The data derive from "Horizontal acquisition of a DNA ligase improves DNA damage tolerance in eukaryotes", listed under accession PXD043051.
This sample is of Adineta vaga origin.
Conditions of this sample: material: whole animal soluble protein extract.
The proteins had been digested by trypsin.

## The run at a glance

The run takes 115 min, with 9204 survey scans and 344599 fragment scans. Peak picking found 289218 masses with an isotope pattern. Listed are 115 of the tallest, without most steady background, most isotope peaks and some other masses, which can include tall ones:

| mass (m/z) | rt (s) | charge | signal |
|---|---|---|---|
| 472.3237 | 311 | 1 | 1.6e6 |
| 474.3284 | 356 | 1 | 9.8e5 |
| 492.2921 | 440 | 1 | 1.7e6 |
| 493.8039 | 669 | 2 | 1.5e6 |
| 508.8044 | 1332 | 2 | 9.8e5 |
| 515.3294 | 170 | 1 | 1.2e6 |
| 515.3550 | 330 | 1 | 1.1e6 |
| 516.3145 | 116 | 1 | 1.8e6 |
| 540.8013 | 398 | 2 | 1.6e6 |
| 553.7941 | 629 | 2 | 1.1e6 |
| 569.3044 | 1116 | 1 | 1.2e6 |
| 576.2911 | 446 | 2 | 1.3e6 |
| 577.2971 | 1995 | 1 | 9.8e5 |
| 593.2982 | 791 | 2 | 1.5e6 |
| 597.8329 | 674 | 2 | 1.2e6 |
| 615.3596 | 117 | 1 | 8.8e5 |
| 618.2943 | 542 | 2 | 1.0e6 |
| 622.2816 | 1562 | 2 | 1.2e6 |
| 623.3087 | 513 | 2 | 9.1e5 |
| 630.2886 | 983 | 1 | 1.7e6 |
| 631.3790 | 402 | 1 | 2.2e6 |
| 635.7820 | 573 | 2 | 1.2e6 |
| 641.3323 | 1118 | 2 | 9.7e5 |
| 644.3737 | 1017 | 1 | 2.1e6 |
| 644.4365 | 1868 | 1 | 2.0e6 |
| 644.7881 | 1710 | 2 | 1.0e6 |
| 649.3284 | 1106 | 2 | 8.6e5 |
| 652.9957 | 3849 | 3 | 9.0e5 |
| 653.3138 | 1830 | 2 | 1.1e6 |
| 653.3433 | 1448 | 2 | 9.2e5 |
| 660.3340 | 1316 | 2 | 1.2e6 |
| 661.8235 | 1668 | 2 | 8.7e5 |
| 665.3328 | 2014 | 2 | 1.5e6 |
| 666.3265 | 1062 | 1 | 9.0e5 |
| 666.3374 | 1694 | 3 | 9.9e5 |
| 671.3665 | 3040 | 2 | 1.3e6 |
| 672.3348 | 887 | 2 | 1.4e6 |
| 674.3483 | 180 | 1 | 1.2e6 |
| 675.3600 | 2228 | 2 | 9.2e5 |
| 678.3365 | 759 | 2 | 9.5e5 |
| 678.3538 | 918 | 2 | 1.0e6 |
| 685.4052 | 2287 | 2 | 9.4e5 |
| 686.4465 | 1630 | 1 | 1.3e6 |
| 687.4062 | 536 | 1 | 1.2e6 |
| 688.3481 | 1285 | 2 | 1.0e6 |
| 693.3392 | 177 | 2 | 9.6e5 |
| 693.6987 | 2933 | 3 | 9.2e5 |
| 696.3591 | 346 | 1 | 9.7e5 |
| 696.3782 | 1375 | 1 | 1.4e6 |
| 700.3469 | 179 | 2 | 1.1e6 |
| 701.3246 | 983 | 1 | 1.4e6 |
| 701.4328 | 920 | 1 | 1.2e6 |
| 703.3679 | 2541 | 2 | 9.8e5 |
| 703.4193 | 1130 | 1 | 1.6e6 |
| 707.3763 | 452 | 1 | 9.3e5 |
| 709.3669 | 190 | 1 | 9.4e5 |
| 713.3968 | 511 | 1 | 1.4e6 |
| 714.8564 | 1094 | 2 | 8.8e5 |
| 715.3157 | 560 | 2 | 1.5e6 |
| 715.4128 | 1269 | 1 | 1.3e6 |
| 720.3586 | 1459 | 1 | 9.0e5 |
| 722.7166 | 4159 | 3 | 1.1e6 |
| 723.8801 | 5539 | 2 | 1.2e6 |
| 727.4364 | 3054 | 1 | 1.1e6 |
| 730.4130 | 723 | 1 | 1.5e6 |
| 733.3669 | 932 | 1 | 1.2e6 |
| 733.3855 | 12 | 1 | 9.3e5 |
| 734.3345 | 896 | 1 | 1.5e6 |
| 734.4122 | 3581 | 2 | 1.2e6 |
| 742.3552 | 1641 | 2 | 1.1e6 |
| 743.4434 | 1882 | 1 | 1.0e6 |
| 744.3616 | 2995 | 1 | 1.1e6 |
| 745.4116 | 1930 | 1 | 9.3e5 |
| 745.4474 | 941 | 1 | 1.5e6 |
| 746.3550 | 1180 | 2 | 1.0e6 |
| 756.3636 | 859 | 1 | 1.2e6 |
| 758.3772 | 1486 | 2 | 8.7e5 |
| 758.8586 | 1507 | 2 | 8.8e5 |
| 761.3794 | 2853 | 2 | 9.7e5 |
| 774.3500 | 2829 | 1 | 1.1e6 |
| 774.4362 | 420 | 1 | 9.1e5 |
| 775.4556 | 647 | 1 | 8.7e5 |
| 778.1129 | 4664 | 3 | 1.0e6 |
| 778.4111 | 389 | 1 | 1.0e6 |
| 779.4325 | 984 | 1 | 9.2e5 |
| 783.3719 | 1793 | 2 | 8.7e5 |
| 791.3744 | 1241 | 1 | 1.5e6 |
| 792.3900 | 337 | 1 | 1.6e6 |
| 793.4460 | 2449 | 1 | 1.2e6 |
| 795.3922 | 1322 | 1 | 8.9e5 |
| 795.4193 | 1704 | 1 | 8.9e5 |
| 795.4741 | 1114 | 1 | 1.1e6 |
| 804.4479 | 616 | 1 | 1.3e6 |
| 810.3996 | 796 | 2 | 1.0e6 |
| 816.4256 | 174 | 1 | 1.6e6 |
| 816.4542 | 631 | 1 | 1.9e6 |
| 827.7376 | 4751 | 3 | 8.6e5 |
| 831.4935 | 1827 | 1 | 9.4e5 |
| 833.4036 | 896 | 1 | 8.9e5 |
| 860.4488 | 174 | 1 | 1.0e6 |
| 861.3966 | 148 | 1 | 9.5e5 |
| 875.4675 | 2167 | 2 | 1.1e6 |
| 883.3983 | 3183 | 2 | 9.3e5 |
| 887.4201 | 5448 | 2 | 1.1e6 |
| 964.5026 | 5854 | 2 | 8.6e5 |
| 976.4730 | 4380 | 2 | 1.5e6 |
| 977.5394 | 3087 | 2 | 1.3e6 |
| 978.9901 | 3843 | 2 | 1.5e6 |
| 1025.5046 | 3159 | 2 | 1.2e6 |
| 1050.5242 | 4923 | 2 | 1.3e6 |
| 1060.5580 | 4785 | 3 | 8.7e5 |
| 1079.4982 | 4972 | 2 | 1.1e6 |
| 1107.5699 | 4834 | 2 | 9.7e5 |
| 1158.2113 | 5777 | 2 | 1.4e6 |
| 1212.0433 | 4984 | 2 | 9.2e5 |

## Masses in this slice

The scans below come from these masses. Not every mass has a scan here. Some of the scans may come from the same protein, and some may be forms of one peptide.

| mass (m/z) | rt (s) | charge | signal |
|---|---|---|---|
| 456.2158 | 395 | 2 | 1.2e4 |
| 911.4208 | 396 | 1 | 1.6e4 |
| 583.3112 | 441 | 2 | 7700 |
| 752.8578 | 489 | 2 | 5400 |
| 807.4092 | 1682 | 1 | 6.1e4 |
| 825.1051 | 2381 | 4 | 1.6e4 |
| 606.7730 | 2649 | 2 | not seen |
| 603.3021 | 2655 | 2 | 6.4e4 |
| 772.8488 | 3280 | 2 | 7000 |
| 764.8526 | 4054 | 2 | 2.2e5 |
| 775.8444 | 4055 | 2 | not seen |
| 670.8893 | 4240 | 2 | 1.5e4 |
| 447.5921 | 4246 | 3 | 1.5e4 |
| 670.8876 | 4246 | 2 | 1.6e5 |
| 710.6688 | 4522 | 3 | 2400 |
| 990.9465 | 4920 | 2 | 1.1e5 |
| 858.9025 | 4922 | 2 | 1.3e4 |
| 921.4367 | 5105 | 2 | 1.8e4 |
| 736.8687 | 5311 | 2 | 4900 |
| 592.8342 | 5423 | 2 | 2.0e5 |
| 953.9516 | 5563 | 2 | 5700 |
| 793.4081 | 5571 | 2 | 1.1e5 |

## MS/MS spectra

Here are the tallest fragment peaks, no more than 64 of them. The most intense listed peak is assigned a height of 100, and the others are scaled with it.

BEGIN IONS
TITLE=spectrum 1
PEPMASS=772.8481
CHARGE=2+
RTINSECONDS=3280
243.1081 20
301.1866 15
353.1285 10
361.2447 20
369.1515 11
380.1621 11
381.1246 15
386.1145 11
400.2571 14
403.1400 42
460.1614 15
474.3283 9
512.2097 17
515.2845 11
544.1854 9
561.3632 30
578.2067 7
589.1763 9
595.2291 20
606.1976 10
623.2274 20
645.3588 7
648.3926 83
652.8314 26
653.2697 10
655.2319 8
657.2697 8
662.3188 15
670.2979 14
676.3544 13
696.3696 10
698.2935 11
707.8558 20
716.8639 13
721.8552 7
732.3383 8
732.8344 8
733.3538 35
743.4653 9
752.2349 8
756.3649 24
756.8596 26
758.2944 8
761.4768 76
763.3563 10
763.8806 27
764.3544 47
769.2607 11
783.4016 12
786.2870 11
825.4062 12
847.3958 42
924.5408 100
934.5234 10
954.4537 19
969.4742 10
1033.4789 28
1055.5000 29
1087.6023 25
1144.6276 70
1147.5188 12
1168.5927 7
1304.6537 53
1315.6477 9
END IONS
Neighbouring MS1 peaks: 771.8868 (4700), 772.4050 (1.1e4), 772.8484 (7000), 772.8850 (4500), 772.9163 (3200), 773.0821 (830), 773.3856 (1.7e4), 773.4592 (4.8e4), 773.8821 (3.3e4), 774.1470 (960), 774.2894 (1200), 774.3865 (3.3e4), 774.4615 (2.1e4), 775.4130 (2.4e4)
Suggested sequence: YSFNWNAM[+15.9949]DVGPK (near certain)
Source protein: alpha-L-fucosidase (EDS130_LOCUS20560, A0A814PWD3, Adineta ricciae)
Assigned peaks: y3 +GPK = 301.19, y4 +V = 400.26, y5 +D = 515.28, y6 +M[+15.9949] = 662.32, y7 +A = 733.35, y8 +N = 847.40, y9 +W = 1033.48, y10 +N = 1147.52, b4 = 512.21, b5 +W = 698.29, y8-CH4SO = 783.40, y9-CH4SO = 969.47, b3-H2O = 380.16, a5 = 670.30

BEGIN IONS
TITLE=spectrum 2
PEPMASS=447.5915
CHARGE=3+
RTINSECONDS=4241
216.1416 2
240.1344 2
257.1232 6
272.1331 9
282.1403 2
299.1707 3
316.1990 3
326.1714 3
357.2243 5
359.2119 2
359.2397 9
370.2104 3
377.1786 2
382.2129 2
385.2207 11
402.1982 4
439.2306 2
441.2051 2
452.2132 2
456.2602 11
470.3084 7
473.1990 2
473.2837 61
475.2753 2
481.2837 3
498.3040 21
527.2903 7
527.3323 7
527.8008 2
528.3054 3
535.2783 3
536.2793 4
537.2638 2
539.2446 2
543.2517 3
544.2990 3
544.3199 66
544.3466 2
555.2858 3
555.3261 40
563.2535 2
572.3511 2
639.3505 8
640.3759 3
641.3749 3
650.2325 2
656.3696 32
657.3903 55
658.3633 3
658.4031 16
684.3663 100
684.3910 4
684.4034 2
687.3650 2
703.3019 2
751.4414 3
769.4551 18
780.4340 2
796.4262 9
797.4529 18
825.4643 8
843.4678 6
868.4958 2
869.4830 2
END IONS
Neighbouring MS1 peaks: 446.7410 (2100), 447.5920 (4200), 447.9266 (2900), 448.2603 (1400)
Suggested sequence: unidentified

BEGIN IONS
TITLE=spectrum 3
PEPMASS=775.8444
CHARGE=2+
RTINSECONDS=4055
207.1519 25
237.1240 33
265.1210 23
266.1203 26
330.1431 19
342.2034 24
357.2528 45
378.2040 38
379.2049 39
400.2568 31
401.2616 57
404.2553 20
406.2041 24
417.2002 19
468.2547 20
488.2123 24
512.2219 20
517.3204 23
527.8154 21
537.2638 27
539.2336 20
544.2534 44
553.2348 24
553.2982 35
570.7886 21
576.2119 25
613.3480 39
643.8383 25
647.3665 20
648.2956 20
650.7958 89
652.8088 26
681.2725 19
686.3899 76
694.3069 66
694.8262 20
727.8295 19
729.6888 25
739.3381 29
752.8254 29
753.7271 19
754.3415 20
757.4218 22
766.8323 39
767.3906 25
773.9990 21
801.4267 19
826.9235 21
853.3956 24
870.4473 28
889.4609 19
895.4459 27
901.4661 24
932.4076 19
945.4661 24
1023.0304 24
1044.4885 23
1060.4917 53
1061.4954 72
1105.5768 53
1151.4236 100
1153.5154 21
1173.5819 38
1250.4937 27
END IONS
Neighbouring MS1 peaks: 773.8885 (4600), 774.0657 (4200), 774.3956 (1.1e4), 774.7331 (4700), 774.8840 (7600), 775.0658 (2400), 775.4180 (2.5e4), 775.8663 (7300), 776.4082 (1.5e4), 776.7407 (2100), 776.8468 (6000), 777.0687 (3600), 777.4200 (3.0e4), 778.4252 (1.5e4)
Against scan 1, this peptide measures about 5.99 Da heavier. The peaks in common include scan 1's b4 and y4. Shifted by that mass: scan 1's y7 to 739.34, y8 to 853.40, y10 to 1153.52.
Suggested sequence: YSFNWNAMDVGPK + a sodium ion in place of a proton (+21.982 Da) (site open) (very likely)
Source protein: alpha-L-fucosidase (EDS130_LOCUS20560, A0A814PWD3, Adineta ricciae)
Assigned peaks: y4 = 400.26, y5 +D[+21.9819] = 537.26, y7 +AM = 739.34, y8 +N = 853.40, y10 +NW = 1153.52, y11(2+) +F = 650.80, y12(2+) +S = 694.31, b4 = 512.22, b9 = 1151.42, b10 +V = 1250.49, b5-NH3 = 681.27, precursor-H2O(2+) = 766.83

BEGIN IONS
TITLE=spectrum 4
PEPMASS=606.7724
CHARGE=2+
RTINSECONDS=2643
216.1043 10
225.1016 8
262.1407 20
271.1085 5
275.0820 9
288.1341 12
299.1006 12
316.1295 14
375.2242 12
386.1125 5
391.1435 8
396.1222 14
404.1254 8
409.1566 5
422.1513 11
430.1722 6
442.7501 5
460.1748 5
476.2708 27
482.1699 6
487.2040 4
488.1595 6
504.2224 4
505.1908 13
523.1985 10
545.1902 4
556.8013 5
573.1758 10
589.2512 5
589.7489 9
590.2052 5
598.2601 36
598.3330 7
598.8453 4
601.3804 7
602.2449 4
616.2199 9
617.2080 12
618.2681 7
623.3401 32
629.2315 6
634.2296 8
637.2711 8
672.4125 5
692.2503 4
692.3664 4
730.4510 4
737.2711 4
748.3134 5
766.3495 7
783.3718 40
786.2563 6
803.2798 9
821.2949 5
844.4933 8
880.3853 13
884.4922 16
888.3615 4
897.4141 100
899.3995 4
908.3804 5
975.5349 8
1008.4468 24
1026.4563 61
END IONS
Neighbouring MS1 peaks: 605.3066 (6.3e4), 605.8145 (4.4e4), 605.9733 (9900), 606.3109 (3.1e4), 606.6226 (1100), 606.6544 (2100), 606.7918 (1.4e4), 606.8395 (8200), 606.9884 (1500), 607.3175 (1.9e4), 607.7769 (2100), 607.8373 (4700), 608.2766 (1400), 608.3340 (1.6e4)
Suggested sequence: WENC[+57.0215]FTIDK (near certain)
Source protein: alpha-L-fucosidase (EDS130_LOCUS20560, A0A814PWD3, Adineta ricciae)
Assigned peaks: y2 +DK = 262.14, y3 +I = 375.22, y4 +T = 476.27, y5 +F = 623.34, y6 +C[+57.0215] = 783.37, y7 +N = 897.41, y8 +E = 1026.46, b2 +WE = 316.13, b3 +N = 430.17, b4 +C[+57.0215] = 590.21, b5 +F = 737.27, y6-NH3 = 766.35, y7-NH3 = 880.39, y8-H2O = 1008.45, b4-NH3 = 573.18, b6-NH3 = 821.29, a2 = 288.13, precursor-NH3(2+) = 598.26, int NC[+57.0215] = 275.08, int ENC[+57.0215]-H2O = 386.11, int C[+57.0215]FT-H2O = 391.14, int ENC[+57.0215] = 404.13, int C[+57.0215]FT = 409.16, int NC[+57.0215]F = 422.15, int NC[+57.0215]FT = 523.20

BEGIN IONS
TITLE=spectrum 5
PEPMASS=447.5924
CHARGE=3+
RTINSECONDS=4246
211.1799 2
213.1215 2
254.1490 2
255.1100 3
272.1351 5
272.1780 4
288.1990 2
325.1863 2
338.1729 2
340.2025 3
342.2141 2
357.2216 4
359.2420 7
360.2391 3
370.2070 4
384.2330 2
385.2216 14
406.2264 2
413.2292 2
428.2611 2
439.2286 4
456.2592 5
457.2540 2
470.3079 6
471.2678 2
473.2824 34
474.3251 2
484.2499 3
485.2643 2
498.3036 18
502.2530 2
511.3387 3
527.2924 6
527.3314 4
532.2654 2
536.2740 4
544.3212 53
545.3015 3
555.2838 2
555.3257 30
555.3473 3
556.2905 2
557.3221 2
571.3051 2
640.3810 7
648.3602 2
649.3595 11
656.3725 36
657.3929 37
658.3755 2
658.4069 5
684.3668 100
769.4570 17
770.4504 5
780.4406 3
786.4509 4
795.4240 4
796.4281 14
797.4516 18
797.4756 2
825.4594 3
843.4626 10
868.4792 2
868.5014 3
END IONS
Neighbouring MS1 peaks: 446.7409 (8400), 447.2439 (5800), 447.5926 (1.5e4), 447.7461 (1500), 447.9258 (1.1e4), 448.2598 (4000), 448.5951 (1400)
Suggested sequence: no peptide assigned

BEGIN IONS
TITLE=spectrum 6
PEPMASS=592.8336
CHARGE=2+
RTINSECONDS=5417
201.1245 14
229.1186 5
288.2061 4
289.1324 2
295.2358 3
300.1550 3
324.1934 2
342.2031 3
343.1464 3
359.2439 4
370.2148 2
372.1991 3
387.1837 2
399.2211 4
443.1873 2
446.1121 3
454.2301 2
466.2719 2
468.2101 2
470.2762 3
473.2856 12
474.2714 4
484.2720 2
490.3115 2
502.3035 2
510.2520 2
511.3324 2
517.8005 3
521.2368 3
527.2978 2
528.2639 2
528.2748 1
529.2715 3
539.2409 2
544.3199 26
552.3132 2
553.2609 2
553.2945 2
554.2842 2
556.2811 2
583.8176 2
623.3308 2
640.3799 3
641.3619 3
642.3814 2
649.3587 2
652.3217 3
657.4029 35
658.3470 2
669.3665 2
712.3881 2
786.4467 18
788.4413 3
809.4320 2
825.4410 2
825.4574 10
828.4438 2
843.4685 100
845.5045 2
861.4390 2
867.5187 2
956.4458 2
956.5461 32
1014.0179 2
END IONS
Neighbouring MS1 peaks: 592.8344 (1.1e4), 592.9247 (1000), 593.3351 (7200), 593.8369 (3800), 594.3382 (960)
Suggested sequence: unidentified

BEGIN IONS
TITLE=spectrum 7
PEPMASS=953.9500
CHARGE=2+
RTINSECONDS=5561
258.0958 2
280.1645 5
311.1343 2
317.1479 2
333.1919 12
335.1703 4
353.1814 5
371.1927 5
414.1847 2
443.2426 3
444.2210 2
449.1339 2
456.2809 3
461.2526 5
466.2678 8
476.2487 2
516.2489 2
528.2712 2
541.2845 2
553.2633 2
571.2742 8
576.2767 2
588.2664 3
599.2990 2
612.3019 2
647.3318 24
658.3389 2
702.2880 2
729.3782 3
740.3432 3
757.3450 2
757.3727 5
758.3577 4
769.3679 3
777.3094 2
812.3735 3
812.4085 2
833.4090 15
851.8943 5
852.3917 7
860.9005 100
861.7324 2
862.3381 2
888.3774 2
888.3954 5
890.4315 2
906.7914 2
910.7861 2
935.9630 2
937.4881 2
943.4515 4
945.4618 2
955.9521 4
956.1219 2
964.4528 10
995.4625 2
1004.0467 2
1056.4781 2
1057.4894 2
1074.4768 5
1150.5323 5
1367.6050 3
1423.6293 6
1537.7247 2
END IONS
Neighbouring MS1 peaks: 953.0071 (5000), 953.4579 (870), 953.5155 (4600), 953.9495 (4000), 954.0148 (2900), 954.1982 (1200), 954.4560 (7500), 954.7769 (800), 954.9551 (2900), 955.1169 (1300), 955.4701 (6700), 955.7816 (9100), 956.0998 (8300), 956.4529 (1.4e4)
Suggested sequence: SVPSIGSEWMWWQWK (near certain)
Source protein: alpha-L-fucosidase (EDS130_LOCUS20560, A0A814PWD3, Adineta ricciae)
Assigned peaks: y2 +WK = 333.19, y3 +Q = 461.25, y4 +W = 647.33, y5 +W = 833.41, y6 +M = 964.45, y7 +W = 1150.53, y10 +GSE = 1423.63, y12(2+) +SI = 812.37, y13(2+) +P = 860.90, b4 = 371.19, b8 = 757.37, b9 +W = 943.45, y3-H2O = 443.24, y3-NH3 = 444.22, y13-H2O(2+) = 851.89, y13-NH3(2+) = 852.39, b4-H2O = 353.18, b5-H2O = 466.27, b10-H2O = 1056.48, a8 = 729.38, int PSIGSE = 571.27, b10-H2O isotope = 1057.49

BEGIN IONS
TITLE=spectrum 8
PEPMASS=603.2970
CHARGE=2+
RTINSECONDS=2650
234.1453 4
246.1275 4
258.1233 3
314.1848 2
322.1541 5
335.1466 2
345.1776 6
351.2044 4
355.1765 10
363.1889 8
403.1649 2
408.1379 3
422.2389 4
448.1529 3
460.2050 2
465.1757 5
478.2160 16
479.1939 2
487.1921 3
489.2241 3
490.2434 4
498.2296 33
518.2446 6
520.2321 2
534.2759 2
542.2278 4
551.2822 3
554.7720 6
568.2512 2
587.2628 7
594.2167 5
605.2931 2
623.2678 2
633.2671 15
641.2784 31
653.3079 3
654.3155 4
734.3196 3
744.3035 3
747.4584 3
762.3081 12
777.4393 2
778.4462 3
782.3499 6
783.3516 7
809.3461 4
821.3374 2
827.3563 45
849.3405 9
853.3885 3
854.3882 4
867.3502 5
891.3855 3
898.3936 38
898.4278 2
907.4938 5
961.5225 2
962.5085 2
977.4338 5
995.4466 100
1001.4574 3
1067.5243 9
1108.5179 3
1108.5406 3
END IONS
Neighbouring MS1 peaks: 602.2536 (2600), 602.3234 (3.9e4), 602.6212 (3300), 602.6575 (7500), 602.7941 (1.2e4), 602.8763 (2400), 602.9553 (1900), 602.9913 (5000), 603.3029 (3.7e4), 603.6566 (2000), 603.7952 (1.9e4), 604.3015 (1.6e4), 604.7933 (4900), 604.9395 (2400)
Suggested sequence: PLPAWYDESK (near certain)
Source protein: alpha-L-fucosidase (EDS130_LOCUS20560, A0A814PWD3, Adineta ricciae)
Assigned peaks: y2 +SK = 234.15, y3 +E = 363.19, y4 +D = 478.22, y5 +Y = 641.28, y6 +W = 827.36, y7 +A = 898.39, y8 +P = 995.45, y8(2+) = 498.23, y9 +L = 1108.54, y9(2+) = 554.77, y3-H2O = 345.18, y4-H2O = 460.21, y5-H2O = 623.27, y6-H2O = 809.35, y8-H2O = 977.43, y8-H2O(2+) = 489.22, int AW = 258.12, int PAW = 355.18, int YDE = 408.14, int WYD = 465.18, int PAWY = 518.24, int WYDE = 594.22, int PAWYD = 633.27, int PAWYDE = 762.31

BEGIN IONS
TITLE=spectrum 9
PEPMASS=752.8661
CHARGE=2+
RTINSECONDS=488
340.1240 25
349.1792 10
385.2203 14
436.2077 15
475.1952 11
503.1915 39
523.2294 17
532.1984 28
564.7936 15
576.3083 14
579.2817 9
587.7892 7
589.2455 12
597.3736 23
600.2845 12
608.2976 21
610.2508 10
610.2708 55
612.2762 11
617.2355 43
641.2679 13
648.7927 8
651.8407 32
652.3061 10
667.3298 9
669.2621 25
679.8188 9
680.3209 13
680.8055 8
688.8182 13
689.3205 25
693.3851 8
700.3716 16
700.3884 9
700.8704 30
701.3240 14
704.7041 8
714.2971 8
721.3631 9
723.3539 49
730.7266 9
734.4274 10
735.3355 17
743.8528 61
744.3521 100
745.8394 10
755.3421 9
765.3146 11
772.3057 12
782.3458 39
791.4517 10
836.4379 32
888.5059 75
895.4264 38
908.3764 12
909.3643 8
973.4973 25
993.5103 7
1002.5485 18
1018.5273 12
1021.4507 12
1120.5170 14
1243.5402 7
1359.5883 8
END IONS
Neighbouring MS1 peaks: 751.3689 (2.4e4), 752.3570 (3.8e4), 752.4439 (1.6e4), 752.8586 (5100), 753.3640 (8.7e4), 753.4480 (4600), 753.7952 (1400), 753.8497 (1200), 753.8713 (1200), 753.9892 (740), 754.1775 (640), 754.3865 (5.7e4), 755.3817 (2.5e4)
Suggested sequence: SDHYNPGHLVTHK (near certain)
Source protein: alpha-L-fucosidase (EDS130_LOCUS20560, A0A814PWD3, Adineta ricciae)
Assigned peaks: y3 +THK = 385.22, y5 +LV = 597.37, y6 +H = 734.43, y7 +G = 791.45, y8 +P = 888.51, y9 +N = 1002.55, y11(2+) +HY = 651.84, b3 +SDH = 340.12, b4 +Y = 503.19, b5 +N = 617.24, b6 +P = 714.30, b8 +GH = 908.38, b9 +L = 1021.45, b10 +V = 1120.52, b12(2+) +TH = 679.82, a4 = 475.20, precursor-H2O(2+) = 743.85, precursor-NH3(2+) = 744.35, b12(2+) isotope = 680.32

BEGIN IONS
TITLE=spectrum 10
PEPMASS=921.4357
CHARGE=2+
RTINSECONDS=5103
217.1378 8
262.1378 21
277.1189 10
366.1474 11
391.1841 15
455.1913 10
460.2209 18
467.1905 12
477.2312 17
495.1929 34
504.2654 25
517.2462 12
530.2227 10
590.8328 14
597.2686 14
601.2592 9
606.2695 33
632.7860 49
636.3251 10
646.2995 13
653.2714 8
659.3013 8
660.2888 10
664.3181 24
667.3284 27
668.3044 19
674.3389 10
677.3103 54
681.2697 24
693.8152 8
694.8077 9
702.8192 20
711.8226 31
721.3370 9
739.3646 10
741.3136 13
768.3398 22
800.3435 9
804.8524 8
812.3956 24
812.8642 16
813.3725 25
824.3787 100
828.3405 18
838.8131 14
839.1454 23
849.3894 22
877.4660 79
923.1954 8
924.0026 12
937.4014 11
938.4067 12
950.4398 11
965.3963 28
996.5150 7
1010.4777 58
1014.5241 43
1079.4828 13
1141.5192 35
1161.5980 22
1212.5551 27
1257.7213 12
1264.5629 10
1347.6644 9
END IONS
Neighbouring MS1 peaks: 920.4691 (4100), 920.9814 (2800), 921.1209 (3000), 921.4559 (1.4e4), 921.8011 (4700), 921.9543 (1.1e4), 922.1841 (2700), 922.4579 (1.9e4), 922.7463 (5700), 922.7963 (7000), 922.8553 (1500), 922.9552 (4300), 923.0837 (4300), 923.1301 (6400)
Suggested sequence: SMFEWFHPLYLEDK (near certain)
Source protein: alpha-L-fucosidase (EDS130_LOCUS20560, A0A814PWD3, Adineta ricciae)
Assigned peaks: y2 +DK = 262.14, y3 +E = 391.18, y4 +L = 504.27, y5 +Y = 667.33, y7 +PL = 877.47, y8 +H = 1014.52, y9 +F = 1161.60, y10 +W = 1347.66, y10(2+) = 674.34, y12(2+) +FE = 812.40, b3 +SMF = 366.15, b4 +E = 495.19, b5 +W = 681.27, b6 +F = 828.34, b7 +H = 965.40, y8-H2O = 996.52, a5 = 653.27, a6 = 800.34, a7 = 937.40, a7 isotope = 938.41

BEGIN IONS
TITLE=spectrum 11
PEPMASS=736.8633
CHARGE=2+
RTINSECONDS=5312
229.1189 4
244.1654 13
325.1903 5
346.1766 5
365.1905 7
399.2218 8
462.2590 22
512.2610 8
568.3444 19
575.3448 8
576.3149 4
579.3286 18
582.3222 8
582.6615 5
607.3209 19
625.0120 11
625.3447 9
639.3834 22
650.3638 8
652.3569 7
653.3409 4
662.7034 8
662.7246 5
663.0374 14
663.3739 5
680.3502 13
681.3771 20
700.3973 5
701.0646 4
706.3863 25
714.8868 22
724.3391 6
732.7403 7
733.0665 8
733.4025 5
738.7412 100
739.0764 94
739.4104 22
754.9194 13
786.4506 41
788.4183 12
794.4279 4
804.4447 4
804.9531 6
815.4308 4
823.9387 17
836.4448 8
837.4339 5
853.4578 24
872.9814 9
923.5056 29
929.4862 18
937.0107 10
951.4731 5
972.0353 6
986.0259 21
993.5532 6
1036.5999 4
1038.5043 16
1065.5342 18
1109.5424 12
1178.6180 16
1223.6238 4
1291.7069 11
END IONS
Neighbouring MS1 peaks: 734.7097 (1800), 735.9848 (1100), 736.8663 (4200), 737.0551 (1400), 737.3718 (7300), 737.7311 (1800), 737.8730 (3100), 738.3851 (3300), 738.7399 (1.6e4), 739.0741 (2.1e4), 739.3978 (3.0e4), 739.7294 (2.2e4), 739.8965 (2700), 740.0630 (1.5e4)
Suggested sequence: YSLASDWAWVFK (very likely)
Source protein: a variant or close relative of alpha-L-fucosidase (EDS130_LOCUS20560, A0A814PWD3, Adineta ricciae)
Assigned peaks: y4 = 579.33, y5 +A = 650.36, y6 +W = 836.44, y7 +D = 951.47, y8 +S = 1038.50, y9 +A = 1109.54, b3-H2O = 346.18

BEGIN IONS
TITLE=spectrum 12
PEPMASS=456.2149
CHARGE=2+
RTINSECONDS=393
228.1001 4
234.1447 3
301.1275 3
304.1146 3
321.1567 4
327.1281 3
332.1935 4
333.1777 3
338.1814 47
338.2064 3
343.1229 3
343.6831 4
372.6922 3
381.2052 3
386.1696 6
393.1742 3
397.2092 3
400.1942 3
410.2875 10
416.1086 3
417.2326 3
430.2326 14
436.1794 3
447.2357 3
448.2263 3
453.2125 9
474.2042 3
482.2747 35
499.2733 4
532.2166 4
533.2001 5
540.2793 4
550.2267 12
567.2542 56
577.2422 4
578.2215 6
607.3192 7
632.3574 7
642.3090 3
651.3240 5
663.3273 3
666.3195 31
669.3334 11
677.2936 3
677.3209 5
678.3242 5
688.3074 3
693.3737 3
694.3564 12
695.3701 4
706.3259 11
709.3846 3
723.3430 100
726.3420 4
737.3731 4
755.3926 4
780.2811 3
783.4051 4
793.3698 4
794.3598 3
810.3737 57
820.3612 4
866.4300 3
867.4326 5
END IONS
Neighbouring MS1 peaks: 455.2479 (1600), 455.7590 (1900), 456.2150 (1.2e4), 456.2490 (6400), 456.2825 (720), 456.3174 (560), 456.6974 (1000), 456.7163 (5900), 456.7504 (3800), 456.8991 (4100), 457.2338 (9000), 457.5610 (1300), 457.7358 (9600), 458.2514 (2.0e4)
Suggested sequence: TSGVNDYR (near certain)
Source protein: alpha-L-fucosidase (EDS130_LOCUS20560, A0A814PWD3, Adineta ricciae)
Assigned peaks: y2 +YR = 338.18, y3 +D = 453.21, y4 +N = 567.25, y5 +V = 666.32, y6 +G = 723.34, y7 +S = 810.37, y2-NH3 = 321.16, y3-NH3 = 436.18, y4-NH3 = 550.23, y6-NH3 = 706.33, b3-H2O = 228.10, int GVND = 386.17

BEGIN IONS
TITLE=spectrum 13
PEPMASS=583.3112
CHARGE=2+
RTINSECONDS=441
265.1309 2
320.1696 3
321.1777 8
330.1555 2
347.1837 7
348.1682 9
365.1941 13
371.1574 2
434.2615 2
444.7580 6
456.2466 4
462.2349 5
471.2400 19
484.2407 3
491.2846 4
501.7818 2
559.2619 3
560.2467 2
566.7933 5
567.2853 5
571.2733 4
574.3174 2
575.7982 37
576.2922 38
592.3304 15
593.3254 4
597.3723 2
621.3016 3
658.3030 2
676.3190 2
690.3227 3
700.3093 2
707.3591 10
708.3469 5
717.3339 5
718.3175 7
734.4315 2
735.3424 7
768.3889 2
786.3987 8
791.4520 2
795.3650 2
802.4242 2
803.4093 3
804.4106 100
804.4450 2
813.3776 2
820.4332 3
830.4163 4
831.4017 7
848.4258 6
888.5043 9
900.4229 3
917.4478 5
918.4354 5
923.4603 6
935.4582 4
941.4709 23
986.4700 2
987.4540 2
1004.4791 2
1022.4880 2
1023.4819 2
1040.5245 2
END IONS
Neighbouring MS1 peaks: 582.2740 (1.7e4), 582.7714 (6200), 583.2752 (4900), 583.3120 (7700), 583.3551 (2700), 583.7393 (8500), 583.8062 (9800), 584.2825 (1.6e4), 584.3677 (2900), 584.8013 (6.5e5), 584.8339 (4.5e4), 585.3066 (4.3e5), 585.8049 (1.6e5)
Against scan 9, the neutral mass is about 339.11 Da lighter. Recurring here: that scan's y5, y6, y7 and y8.
Suggested sequence: YNPGHLVTHK (likely)
Source protein: alpha-L-fucosidase (EDS130_LOCUS20560, A0A814PWD3, Adineta ricciae), if the peptide is right
Assigned peaks: y5 = 597.37, y6 +H = 734.43, y7 +G = 791.45, y8 +P = 888.50, y8(2+) = 444.76, y9(2+) +N = 501.78

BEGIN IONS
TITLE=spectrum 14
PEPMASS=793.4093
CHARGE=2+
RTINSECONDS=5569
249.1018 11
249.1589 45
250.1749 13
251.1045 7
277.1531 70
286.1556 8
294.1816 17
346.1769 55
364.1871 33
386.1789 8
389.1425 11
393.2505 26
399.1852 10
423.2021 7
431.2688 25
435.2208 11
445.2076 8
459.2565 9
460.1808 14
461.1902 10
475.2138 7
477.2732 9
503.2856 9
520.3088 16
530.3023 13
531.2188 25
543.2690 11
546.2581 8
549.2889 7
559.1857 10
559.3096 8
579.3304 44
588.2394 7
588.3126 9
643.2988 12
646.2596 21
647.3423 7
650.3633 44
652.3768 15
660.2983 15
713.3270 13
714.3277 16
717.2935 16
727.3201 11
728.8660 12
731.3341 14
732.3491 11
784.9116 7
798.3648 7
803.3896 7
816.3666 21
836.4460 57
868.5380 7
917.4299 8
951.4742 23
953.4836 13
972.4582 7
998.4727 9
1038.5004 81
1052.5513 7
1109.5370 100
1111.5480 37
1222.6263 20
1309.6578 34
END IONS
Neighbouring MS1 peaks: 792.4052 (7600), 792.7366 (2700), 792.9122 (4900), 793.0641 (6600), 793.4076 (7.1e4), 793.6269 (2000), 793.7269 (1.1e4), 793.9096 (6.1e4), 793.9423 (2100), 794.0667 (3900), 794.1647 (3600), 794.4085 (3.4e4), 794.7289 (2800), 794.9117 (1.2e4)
Against scan 11, the neutral mass is about 113.09 Da heavier. The peaks in common include scan 11's y4, y5, y6, y7, y8 and y9.
Suggested sequence: IYSLASDWAWVFK (near certain)
Source protein: a variant or close relative of alpha-L-fucosidase (EDS130_LOCUS20560, A0A814PWD3, Adineta ricciae)
Assigned peaks: y2 +FK = 294.18, y3 +V = 393.25, y4 +W = 579.33, y5 +A = 650.36, y6 +W = 836.45, y7 +D = 951.47, y8 +S = 1038.50, y9 +A = 1109.54, y10 +L = 1222.63, y11 +S = 1309.66, b2 +IY = 277.15, b3 +S = 364.19, b4 +L = 477.27, b3-H2O = 346.18, b4-H2O = 459.26, b5-H2O = 530.30, b7-H2O = 732.35, a2 = 249.16, int YS = 251.10, int WV = 286.16, int SDW = 389.14, int YSLA = 435.22, int ASDW = 460.18, int WAWV = 543.27

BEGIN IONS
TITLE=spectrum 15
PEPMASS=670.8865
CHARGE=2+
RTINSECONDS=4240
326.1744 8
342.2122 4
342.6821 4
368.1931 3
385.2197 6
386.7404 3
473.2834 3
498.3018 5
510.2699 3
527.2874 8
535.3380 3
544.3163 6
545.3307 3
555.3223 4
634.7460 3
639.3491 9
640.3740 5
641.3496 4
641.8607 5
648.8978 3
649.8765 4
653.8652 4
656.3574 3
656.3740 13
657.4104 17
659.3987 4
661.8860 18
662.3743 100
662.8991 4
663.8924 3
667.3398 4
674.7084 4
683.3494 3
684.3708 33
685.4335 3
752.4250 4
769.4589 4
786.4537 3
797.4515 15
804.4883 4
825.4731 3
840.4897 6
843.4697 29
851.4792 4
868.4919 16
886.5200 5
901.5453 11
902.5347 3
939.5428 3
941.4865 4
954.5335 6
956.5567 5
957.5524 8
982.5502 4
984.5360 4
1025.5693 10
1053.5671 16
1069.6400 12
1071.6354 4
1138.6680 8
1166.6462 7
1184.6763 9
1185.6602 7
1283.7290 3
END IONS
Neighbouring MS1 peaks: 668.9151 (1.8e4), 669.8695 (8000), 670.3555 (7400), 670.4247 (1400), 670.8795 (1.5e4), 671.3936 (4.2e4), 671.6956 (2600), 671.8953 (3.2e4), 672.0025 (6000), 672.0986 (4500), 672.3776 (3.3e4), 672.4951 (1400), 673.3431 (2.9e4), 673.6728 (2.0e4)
Suggested sequence: no peptide assigned

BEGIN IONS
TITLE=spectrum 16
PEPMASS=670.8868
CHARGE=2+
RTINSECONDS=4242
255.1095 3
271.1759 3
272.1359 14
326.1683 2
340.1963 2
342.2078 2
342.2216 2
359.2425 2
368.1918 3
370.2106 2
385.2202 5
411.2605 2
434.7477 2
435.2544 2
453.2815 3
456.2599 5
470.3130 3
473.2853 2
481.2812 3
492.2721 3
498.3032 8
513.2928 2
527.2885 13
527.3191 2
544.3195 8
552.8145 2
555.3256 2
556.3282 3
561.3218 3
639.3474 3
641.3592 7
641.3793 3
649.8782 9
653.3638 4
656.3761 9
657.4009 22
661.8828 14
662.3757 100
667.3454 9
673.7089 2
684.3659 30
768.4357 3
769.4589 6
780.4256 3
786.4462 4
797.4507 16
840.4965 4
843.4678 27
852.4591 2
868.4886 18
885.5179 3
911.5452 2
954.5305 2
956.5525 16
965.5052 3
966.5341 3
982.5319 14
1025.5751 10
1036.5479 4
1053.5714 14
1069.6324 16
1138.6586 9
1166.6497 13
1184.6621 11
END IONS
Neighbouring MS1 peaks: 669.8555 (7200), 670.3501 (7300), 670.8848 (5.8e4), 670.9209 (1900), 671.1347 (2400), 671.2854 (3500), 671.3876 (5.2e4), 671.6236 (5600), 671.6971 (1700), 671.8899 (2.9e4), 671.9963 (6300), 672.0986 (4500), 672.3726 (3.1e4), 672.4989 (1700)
Suggested sequence: no reliable match

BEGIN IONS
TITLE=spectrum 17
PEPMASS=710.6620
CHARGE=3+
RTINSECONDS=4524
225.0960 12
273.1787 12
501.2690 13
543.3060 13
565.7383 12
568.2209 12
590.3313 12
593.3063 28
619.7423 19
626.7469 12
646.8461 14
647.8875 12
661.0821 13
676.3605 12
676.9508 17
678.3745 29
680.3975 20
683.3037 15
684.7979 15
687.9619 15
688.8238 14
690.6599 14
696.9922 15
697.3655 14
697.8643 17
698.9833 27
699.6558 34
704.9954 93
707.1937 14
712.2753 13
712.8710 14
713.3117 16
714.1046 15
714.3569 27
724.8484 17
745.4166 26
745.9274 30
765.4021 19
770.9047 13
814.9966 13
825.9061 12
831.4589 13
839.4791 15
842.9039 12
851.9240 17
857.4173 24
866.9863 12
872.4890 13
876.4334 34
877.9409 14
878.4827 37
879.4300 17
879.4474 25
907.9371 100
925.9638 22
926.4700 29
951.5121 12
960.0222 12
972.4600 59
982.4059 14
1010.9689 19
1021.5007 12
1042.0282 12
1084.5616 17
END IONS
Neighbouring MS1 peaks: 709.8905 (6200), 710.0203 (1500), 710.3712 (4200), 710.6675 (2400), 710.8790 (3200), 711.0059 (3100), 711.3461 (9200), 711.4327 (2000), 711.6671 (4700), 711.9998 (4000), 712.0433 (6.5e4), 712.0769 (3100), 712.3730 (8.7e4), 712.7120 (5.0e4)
Suggested sequence: WENC[+57.0215]FTIDK[+57.0215]NSWGFIR (likely); else WENC[+57.0215]FTID[+57.0215]KNSWGFIR (long shot)
Source protein: alpha-L-fucosidase (EDS130_LOCUS20560, A0A814PWD3, Adineta ricciae), if the peptide is right
Assigned peaks (best match): y5 = 678.37, y6 +S = 765.40, y7 +N = 879.45, y10(2+) +IDK[+57.0215] = 646.85, y11(2+) +T = 697.37, y12(2+) +F = 770.90, y14(2+) +NC[+57.0215] = 907.94, y15(2+) +E = 972.46, b10(2+) = 683.30, precursor-NH3(3+) = 705.00, y11(2+) isotope = 697.86

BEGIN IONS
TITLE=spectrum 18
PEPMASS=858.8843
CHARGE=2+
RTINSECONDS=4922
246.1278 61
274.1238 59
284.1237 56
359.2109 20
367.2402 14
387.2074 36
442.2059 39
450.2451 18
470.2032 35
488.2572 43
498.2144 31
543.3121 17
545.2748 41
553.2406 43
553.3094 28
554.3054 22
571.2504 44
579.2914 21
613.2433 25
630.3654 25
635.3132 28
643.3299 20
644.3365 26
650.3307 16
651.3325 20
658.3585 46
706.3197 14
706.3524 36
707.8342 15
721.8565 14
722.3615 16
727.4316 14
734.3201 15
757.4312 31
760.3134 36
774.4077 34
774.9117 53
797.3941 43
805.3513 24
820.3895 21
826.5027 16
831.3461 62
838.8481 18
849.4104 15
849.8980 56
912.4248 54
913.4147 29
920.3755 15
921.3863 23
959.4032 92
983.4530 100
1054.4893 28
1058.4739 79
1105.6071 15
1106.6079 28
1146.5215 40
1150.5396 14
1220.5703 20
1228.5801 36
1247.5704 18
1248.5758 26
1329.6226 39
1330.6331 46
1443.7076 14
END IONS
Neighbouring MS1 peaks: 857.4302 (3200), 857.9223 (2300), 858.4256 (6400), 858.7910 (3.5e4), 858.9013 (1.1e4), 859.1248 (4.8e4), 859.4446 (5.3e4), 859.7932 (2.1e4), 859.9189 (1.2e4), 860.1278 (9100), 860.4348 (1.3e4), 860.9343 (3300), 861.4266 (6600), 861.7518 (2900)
Suggested sequence: PADWTYADFAEQFR (near certain)
Source protein: alpha-L-fucosidase (EDS130_LOCUS20560, A0A814PWD3, Adineta ricciae)
Assigned peaks: y3 +QFR = 450.25, y4 +E = 579.29, y5 +A = 650.33, y6 +F = 797.39, y7 +D = 912.42, y8 +A = 983.45, y9 +Y = 1146.52, y10 +T = 1247.57, b3 +PAD = 284.12, b4 +W = 470.20, b5 +T = 571.25, b6 +Y = 734.32, b7 +A = 805.35, b8 +D = 920.38, b5-H2O = 553.24, a4 = 442.21, a6 = 706.32, y10 isotope = 1248.58

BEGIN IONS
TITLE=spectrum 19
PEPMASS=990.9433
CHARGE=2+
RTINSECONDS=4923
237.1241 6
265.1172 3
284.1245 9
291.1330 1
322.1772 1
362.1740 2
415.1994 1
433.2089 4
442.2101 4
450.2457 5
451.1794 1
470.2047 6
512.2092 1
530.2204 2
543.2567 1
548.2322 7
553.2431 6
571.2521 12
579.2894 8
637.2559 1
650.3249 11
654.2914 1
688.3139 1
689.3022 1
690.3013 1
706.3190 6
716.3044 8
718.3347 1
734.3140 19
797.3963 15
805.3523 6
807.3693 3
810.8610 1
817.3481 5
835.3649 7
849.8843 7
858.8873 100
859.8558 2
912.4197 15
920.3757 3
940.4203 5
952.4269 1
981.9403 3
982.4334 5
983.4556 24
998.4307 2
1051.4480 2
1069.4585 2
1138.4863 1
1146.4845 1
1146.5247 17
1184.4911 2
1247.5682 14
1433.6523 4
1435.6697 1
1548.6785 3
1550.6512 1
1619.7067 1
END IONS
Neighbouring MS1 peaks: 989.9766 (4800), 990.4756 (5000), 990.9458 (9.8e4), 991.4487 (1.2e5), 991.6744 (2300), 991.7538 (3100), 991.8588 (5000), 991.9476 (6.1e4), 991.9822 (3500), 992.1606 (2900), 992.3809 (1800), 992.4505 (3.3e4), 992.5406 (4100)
Compared with scan 18, the neutral mass is about 264.12 Da heavier. The peaks in common include scan 18's y3, y4, y5, y6, y7, y8, y9 and y10. Moved by the same mass: scan 18's b3 to 548.23 (b5 here), b4 to 734.31 (b6 here), b5 to 835.36 (b7 here), b6 to 998.43 (b8 here), b7 to 1069.46 (b9 here).
Suggested sequence: TYPADWTYADFAEQFR (near certain)
Source protein: alpha-L-fucosidase (EDS130_LOCUS20560, A0A814PWD3, Adineta ricciae)
Assigned peaks: y3 +QFR = 450.25, y4 +E = 579.29, y5 +A = 650.32, y6 +F = 797.40, y7 +D = 912.42, y8 +A = 983.46, y9 +Y = 1146.52, y10 +T = 1247.57, y11 +W = 1433.65, y12 +D = 1548.68, y13 +A = 1619.71, y14(2+) +P = 858.89, y15(2+) +Y = 940.42, b2 +TY = 265.12, b3 +P = 362.17, b4 +A = 433.21, b5 +D = 548.23, b6 +W = 734.31, b7 +T = 835.36, b8 +Y = 998.43, b9 +A = 1069.46, b10 +D = 1184.49, y14-H2O(2+) = 849.88, b4-H2O = 415.20, b5-H2O = 530.22, b6-H2O = 716.30, b7-H2O = 817.35, b9-H2O = 1051.45, a2 = 237.12, a6 = 706.32, a7 = 807.37, precursor-H2O(2+) = 981.94, precursor-NH3(2+) = 982.43, int PAD = 284.12, int TYAD = 451.18, int PADW = 470.20, int PADWT = 571.25

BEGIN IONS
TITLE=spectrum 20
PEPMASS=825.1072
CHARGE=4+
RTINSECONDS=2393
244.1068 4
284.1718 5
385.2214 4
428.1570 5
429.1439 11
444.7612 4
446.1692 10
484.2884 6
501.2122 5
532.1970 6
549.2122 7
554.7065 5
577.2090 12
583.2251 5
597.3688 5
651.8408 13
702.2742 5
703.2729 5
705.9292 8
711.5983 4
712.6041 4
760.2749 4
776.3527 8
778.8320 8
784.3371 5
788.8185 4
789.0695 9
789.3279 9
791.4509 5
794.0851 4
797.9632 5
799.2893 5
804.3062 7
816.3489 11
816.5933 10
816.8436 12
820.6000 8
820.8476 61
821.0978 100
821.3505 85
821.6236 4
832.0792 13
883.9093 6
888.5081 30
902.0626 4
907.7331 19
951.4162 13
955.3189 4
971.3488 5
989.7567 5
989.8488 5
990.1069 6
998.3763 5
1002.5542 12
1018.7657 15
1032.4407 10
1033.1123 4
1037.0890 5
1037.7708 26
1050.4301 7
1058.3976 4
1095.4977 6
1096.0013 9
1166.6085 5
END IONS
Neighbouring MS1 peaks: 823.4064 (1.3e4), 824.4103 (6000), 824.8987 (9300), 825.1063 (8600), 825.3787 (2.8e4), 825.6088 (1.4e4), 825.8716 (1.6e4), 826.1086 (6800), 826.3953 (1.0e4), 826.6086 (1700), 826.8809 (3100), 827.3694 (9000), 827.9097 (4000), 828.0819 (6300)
Suggested sequence: WGNGIPC[+71.0371]NHGDFYTC[+57.0215]SDHYNPGHLVTHK (long shot)
Source protein: a variant or close relative of alpha-L-fucosidase (EDS130_LOCUS20560, A0A814PWD3, Adineta ricciae), if the peptide is right
Assigned peaks: y2 +HK = 284.17, y3 +T = 385.22, y4 +V = 484.29, y5 +L = 597.37, y7 +GH = 791.45, y8 +P = 888.51, y8(2+) = 444.76, y9 +N = 1002.55, y11(2+) +HY = 651.84, y18(2+) = 1096.00, y26(3+) = 1018.77, y27(3+) +G = 1037.77, b2 +WG = 244.11, b17(2+) = 998.38, b9-H2O = 1032.44, b18-NH3(2+) = 1058.40, precursor-H2O(4+) = 820.60, precursor-NH3(4+) = 820.85, precursor-NH3(4+) isotope = 821.10, precursor-NH3(4+) 2nd isotope = 821.35

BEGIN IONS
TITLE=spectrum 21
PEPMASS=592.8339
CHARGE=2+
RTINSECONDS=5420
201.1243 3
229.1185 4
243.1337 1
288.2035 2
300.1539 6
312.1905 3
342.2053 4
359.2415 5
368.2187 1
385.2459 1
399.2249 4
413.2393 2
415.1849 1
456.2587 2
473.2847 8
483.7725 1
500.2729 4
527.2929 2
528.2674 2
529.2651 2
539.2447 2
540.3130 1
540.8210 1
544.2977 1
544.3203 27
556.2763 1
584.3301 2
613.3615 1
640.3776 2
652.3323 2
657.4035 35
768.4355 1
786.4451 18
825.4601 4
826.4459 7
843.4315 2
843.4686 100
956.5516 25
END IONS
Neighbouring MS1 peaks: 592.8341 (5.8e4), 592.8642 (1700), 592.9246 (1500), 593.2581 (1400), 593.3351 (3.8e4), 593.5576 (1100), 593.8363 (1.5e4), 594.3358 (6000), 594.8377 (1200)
Suggested sequence: none found

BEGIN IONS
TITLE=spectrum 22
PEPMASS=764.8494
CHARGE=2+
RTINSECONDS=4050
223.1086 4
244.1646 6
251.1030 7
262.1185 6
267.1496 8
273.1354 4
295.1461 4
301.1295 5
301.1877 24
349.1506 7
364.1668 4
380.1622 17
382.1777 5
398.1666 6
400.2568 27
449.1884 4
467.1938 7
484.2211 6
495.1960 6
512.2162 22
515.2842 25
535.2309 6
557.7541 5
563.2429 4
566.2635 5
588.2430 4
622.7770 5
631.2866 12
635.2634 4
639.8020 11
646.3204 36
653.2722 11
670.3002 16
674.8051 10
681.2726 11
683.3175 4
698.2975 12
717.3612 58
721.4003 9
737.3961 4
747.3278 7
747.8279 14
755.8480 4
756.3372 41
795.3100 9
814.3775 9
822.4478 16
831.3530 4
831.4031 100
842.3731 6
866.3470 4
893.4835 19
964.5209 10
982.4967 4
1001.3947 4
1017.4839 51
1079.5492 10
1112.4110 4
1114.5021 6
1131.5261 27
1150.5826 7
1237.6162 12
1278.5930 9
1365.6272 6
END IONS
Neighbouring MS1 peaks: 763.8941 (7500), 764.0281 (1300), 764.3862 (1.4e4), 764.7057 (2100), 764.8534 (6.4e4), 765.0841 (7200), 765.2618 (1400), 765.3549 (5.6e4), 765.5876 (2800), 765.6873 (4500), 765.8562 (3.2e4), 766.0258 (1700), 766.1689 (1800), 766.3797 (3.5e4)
Compared with scan 1, the neutral mass is about 16.00 Da lighter. Shared peaks include scan 1's b4, b5, y3, y4 and y5. Moved by the same mass: scan 1's y6 to 646.32, y7 to 717.36, y8 to 831.40, y9 to 1017.48, y10 to 1131.53.
Suggested sequence: YSFNWNAMDVGPK (near certain)
Source protein: alpha-L-fucosidase (EDS130_LOCUS20560, A0A814PWD3, Adineta ricciae)
Assigned peaks: y2 +PK = 244.16, y3 +G = 301.19, y4 +V = 400.26, y5 +D = 515.28, y6 +M = 646.32, y7 +A = 717.36, y8 +N = 831.40, y9 +W = 1017.48, y10 +N = 1131.53, y10(2+) = 566.26, y11 +F = 1278.59, y11(2+) = 639.80, y12 +S = 1365.63, y12(2+) = 683.32, b2 +YS = 251.10, b3 +F = 398.17, b4 +N = 512.22, b5 +W = 698.30, y8-NH3 = 814.38, y10-NH3 = 1114.50, y10-NH3(2+) = 557.75, y11-NH3(2+) = 631.29, y12-NH3(2+) = 674.81, b3-H2O = 380.16, b5-NH3 = 681.27, b6-NH3 = 795.31, b7-NH3 = 866.35, b9-NH3 = 1112.41, a2 = 223.11, a4 = 484.22, a5 = 670.30, precursor-H2O(2+) = 755.85, precursor-NH3(2+) = 756.34, int FN = 262.12, int NW-CO = 273.14, int NW = 301.13, int SFN = 349.15, int SFNW = 535.23

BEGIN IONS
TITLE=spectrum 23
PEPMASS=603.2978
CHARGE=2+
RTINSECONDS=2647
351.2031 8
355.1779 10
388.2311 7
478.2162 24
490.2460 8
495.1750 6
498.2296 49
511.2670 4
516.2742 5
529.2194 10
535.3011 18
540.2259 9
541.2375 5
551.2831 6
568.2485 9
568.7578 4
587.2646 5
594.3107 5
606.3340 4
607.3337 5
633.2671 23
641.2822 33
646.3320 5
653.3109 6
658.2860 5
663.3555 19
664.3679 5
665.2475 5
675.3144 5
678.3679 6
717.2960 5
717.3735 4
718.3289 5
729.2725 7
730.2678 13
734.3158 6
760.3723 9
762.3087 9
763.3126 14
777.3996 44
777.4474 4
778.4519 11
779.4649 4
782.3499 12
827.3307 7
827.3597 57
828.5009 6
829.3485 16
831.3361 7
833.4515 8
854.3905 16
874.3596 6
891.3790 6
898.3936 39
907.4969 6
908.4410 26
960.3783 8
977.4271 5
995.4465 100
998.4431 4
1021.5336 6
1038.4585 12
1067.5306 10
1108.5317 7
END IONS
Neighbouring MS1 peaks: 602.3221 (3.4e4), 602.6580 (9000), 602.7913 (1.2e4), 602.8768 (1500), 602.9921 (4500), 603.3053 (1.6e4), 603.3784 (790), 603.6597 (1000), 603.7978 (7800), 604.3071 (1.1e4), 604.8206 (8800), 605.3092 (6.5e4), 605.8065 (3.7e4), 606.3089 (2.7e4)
Same precursor as scan 8 and at about the same time. Recurring here: that scan's y4, y5, y6, y7, y8, y8(2+) and y9.
Suggested sequence: PLPAWYDESK (near certain)
Source protein: alpha-L-fucosidase (EDS130_LOCUS20560, A0A814PWD3, Adineta ricciae)
Assigned peaks: y4 = 478.22, y5 +Y = 641.28, y6 +W = 827.36, y7 +A = 898.39, y8 +P = 995.45, y8(2+) = 498.23, y9 +L = 1108.53, y8-H2O = 977.43, int PAW = 355.18, int YDES = 495.18, int PAWYD = 633.27, int PAWYDE = 762.31

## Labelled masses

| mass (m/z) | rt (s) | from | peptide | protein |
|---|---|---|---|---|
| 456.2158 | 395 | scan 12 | TSGVNDYR | alpha-L-fucosidase (A0A814PWD3) |
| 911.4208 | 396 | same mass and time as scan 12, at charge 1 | TSGVNDYR | alpha-L-fucosidase (A0A814PWD3) |
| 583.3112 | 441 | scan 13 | YNPGHLVTHK (uncertain) | alpha-L-fucosidase (A0A814PWD3), if the peptide is right |
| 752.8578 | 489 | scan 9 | SDHYNPGHLVTHK | alpha-L-fucosidase (A0A814PWD3) |
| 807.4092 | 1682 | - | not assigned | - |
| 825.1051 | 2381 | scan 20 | WGNGIPC[+71.0371]NHGDFYTC[+57.0215]SDHYNPGHLVTHK (only a guess) | a variant or close relative of alpha-L-fucosidase (A0A814PWD3), if the peptide is right |
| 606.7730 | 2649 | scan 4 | WENC[+57.0215]FTIDK | alpha-L-fucosidase (A0A814PWD3) |
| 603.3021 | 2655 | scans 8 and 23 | PLPAWYDESK | alpha-L-fucosidase (A0A814PWD3) |
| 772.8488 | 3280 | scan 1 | YSFNWNAM[+15.9949]DVGPK | alpha-L-fucosidase (A0A814PWD3) |
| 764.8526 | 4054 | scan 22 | YSFNWNAMDVGPK | alpha-L-fucosidase (A0A814PWD3) |
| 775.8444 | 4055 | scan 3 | YSFNWNAMDVGPK + a sodium ion in place of a proton (+21.982 Da) (site open) | alpha-L-fucosidase (A0A814PWD3) |
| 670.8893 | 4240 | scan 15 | not assigned | - |
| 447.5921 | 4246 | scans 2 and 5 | not assigned | - |
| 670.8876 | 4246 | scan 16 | not assigned | - |
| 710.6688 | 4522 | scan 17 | WENC[+57.0215]FTIDK[+57.0215]NSWGFIR (uncertain) | alpha-L-fucosidase (A0A814PWD3), if the peptide is right |
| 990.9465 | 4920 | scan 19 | TYPADWTYADFAEQFR | alpha-L-fucosidase (A0A814PWD3) |
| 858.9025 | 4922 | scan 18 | PADWTYADFAEQFR | alpha-L-fucosidase (A0A814PWD3) |
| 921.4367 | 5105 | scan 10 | SMFEWFHPLYLEDK | alpha-L-fucosidase (A0A814PWD3) |
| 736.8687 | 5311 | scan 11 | YSLASDWAWVFK | a variant or close relative of alpha-L-fucosidase (A0A814PWD3) |
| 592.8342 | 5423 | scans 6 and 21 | not assigned | - |
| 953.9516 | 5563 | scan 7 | SVPSIGSEWMWWQWK | alpha-L-fucosidase (A0A814PWD3) |
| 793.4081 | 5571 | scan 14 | IYSLASDWAWVFK | a variant or close relative of alpha-L-fucosidase (A0A814PWD3) |

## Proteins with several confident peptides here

- Scans 1, 3, 4, 7, 8, 9, 10, 11, 12, 14, 18, 19, 22 and 23: 11 peptides of alpha-L-fucosidase (EDS130_LOCUS20560, A0A814PWD3, Adineta ricciae) or of its close relatives. Scans 13, 17 and 20 may belong here too.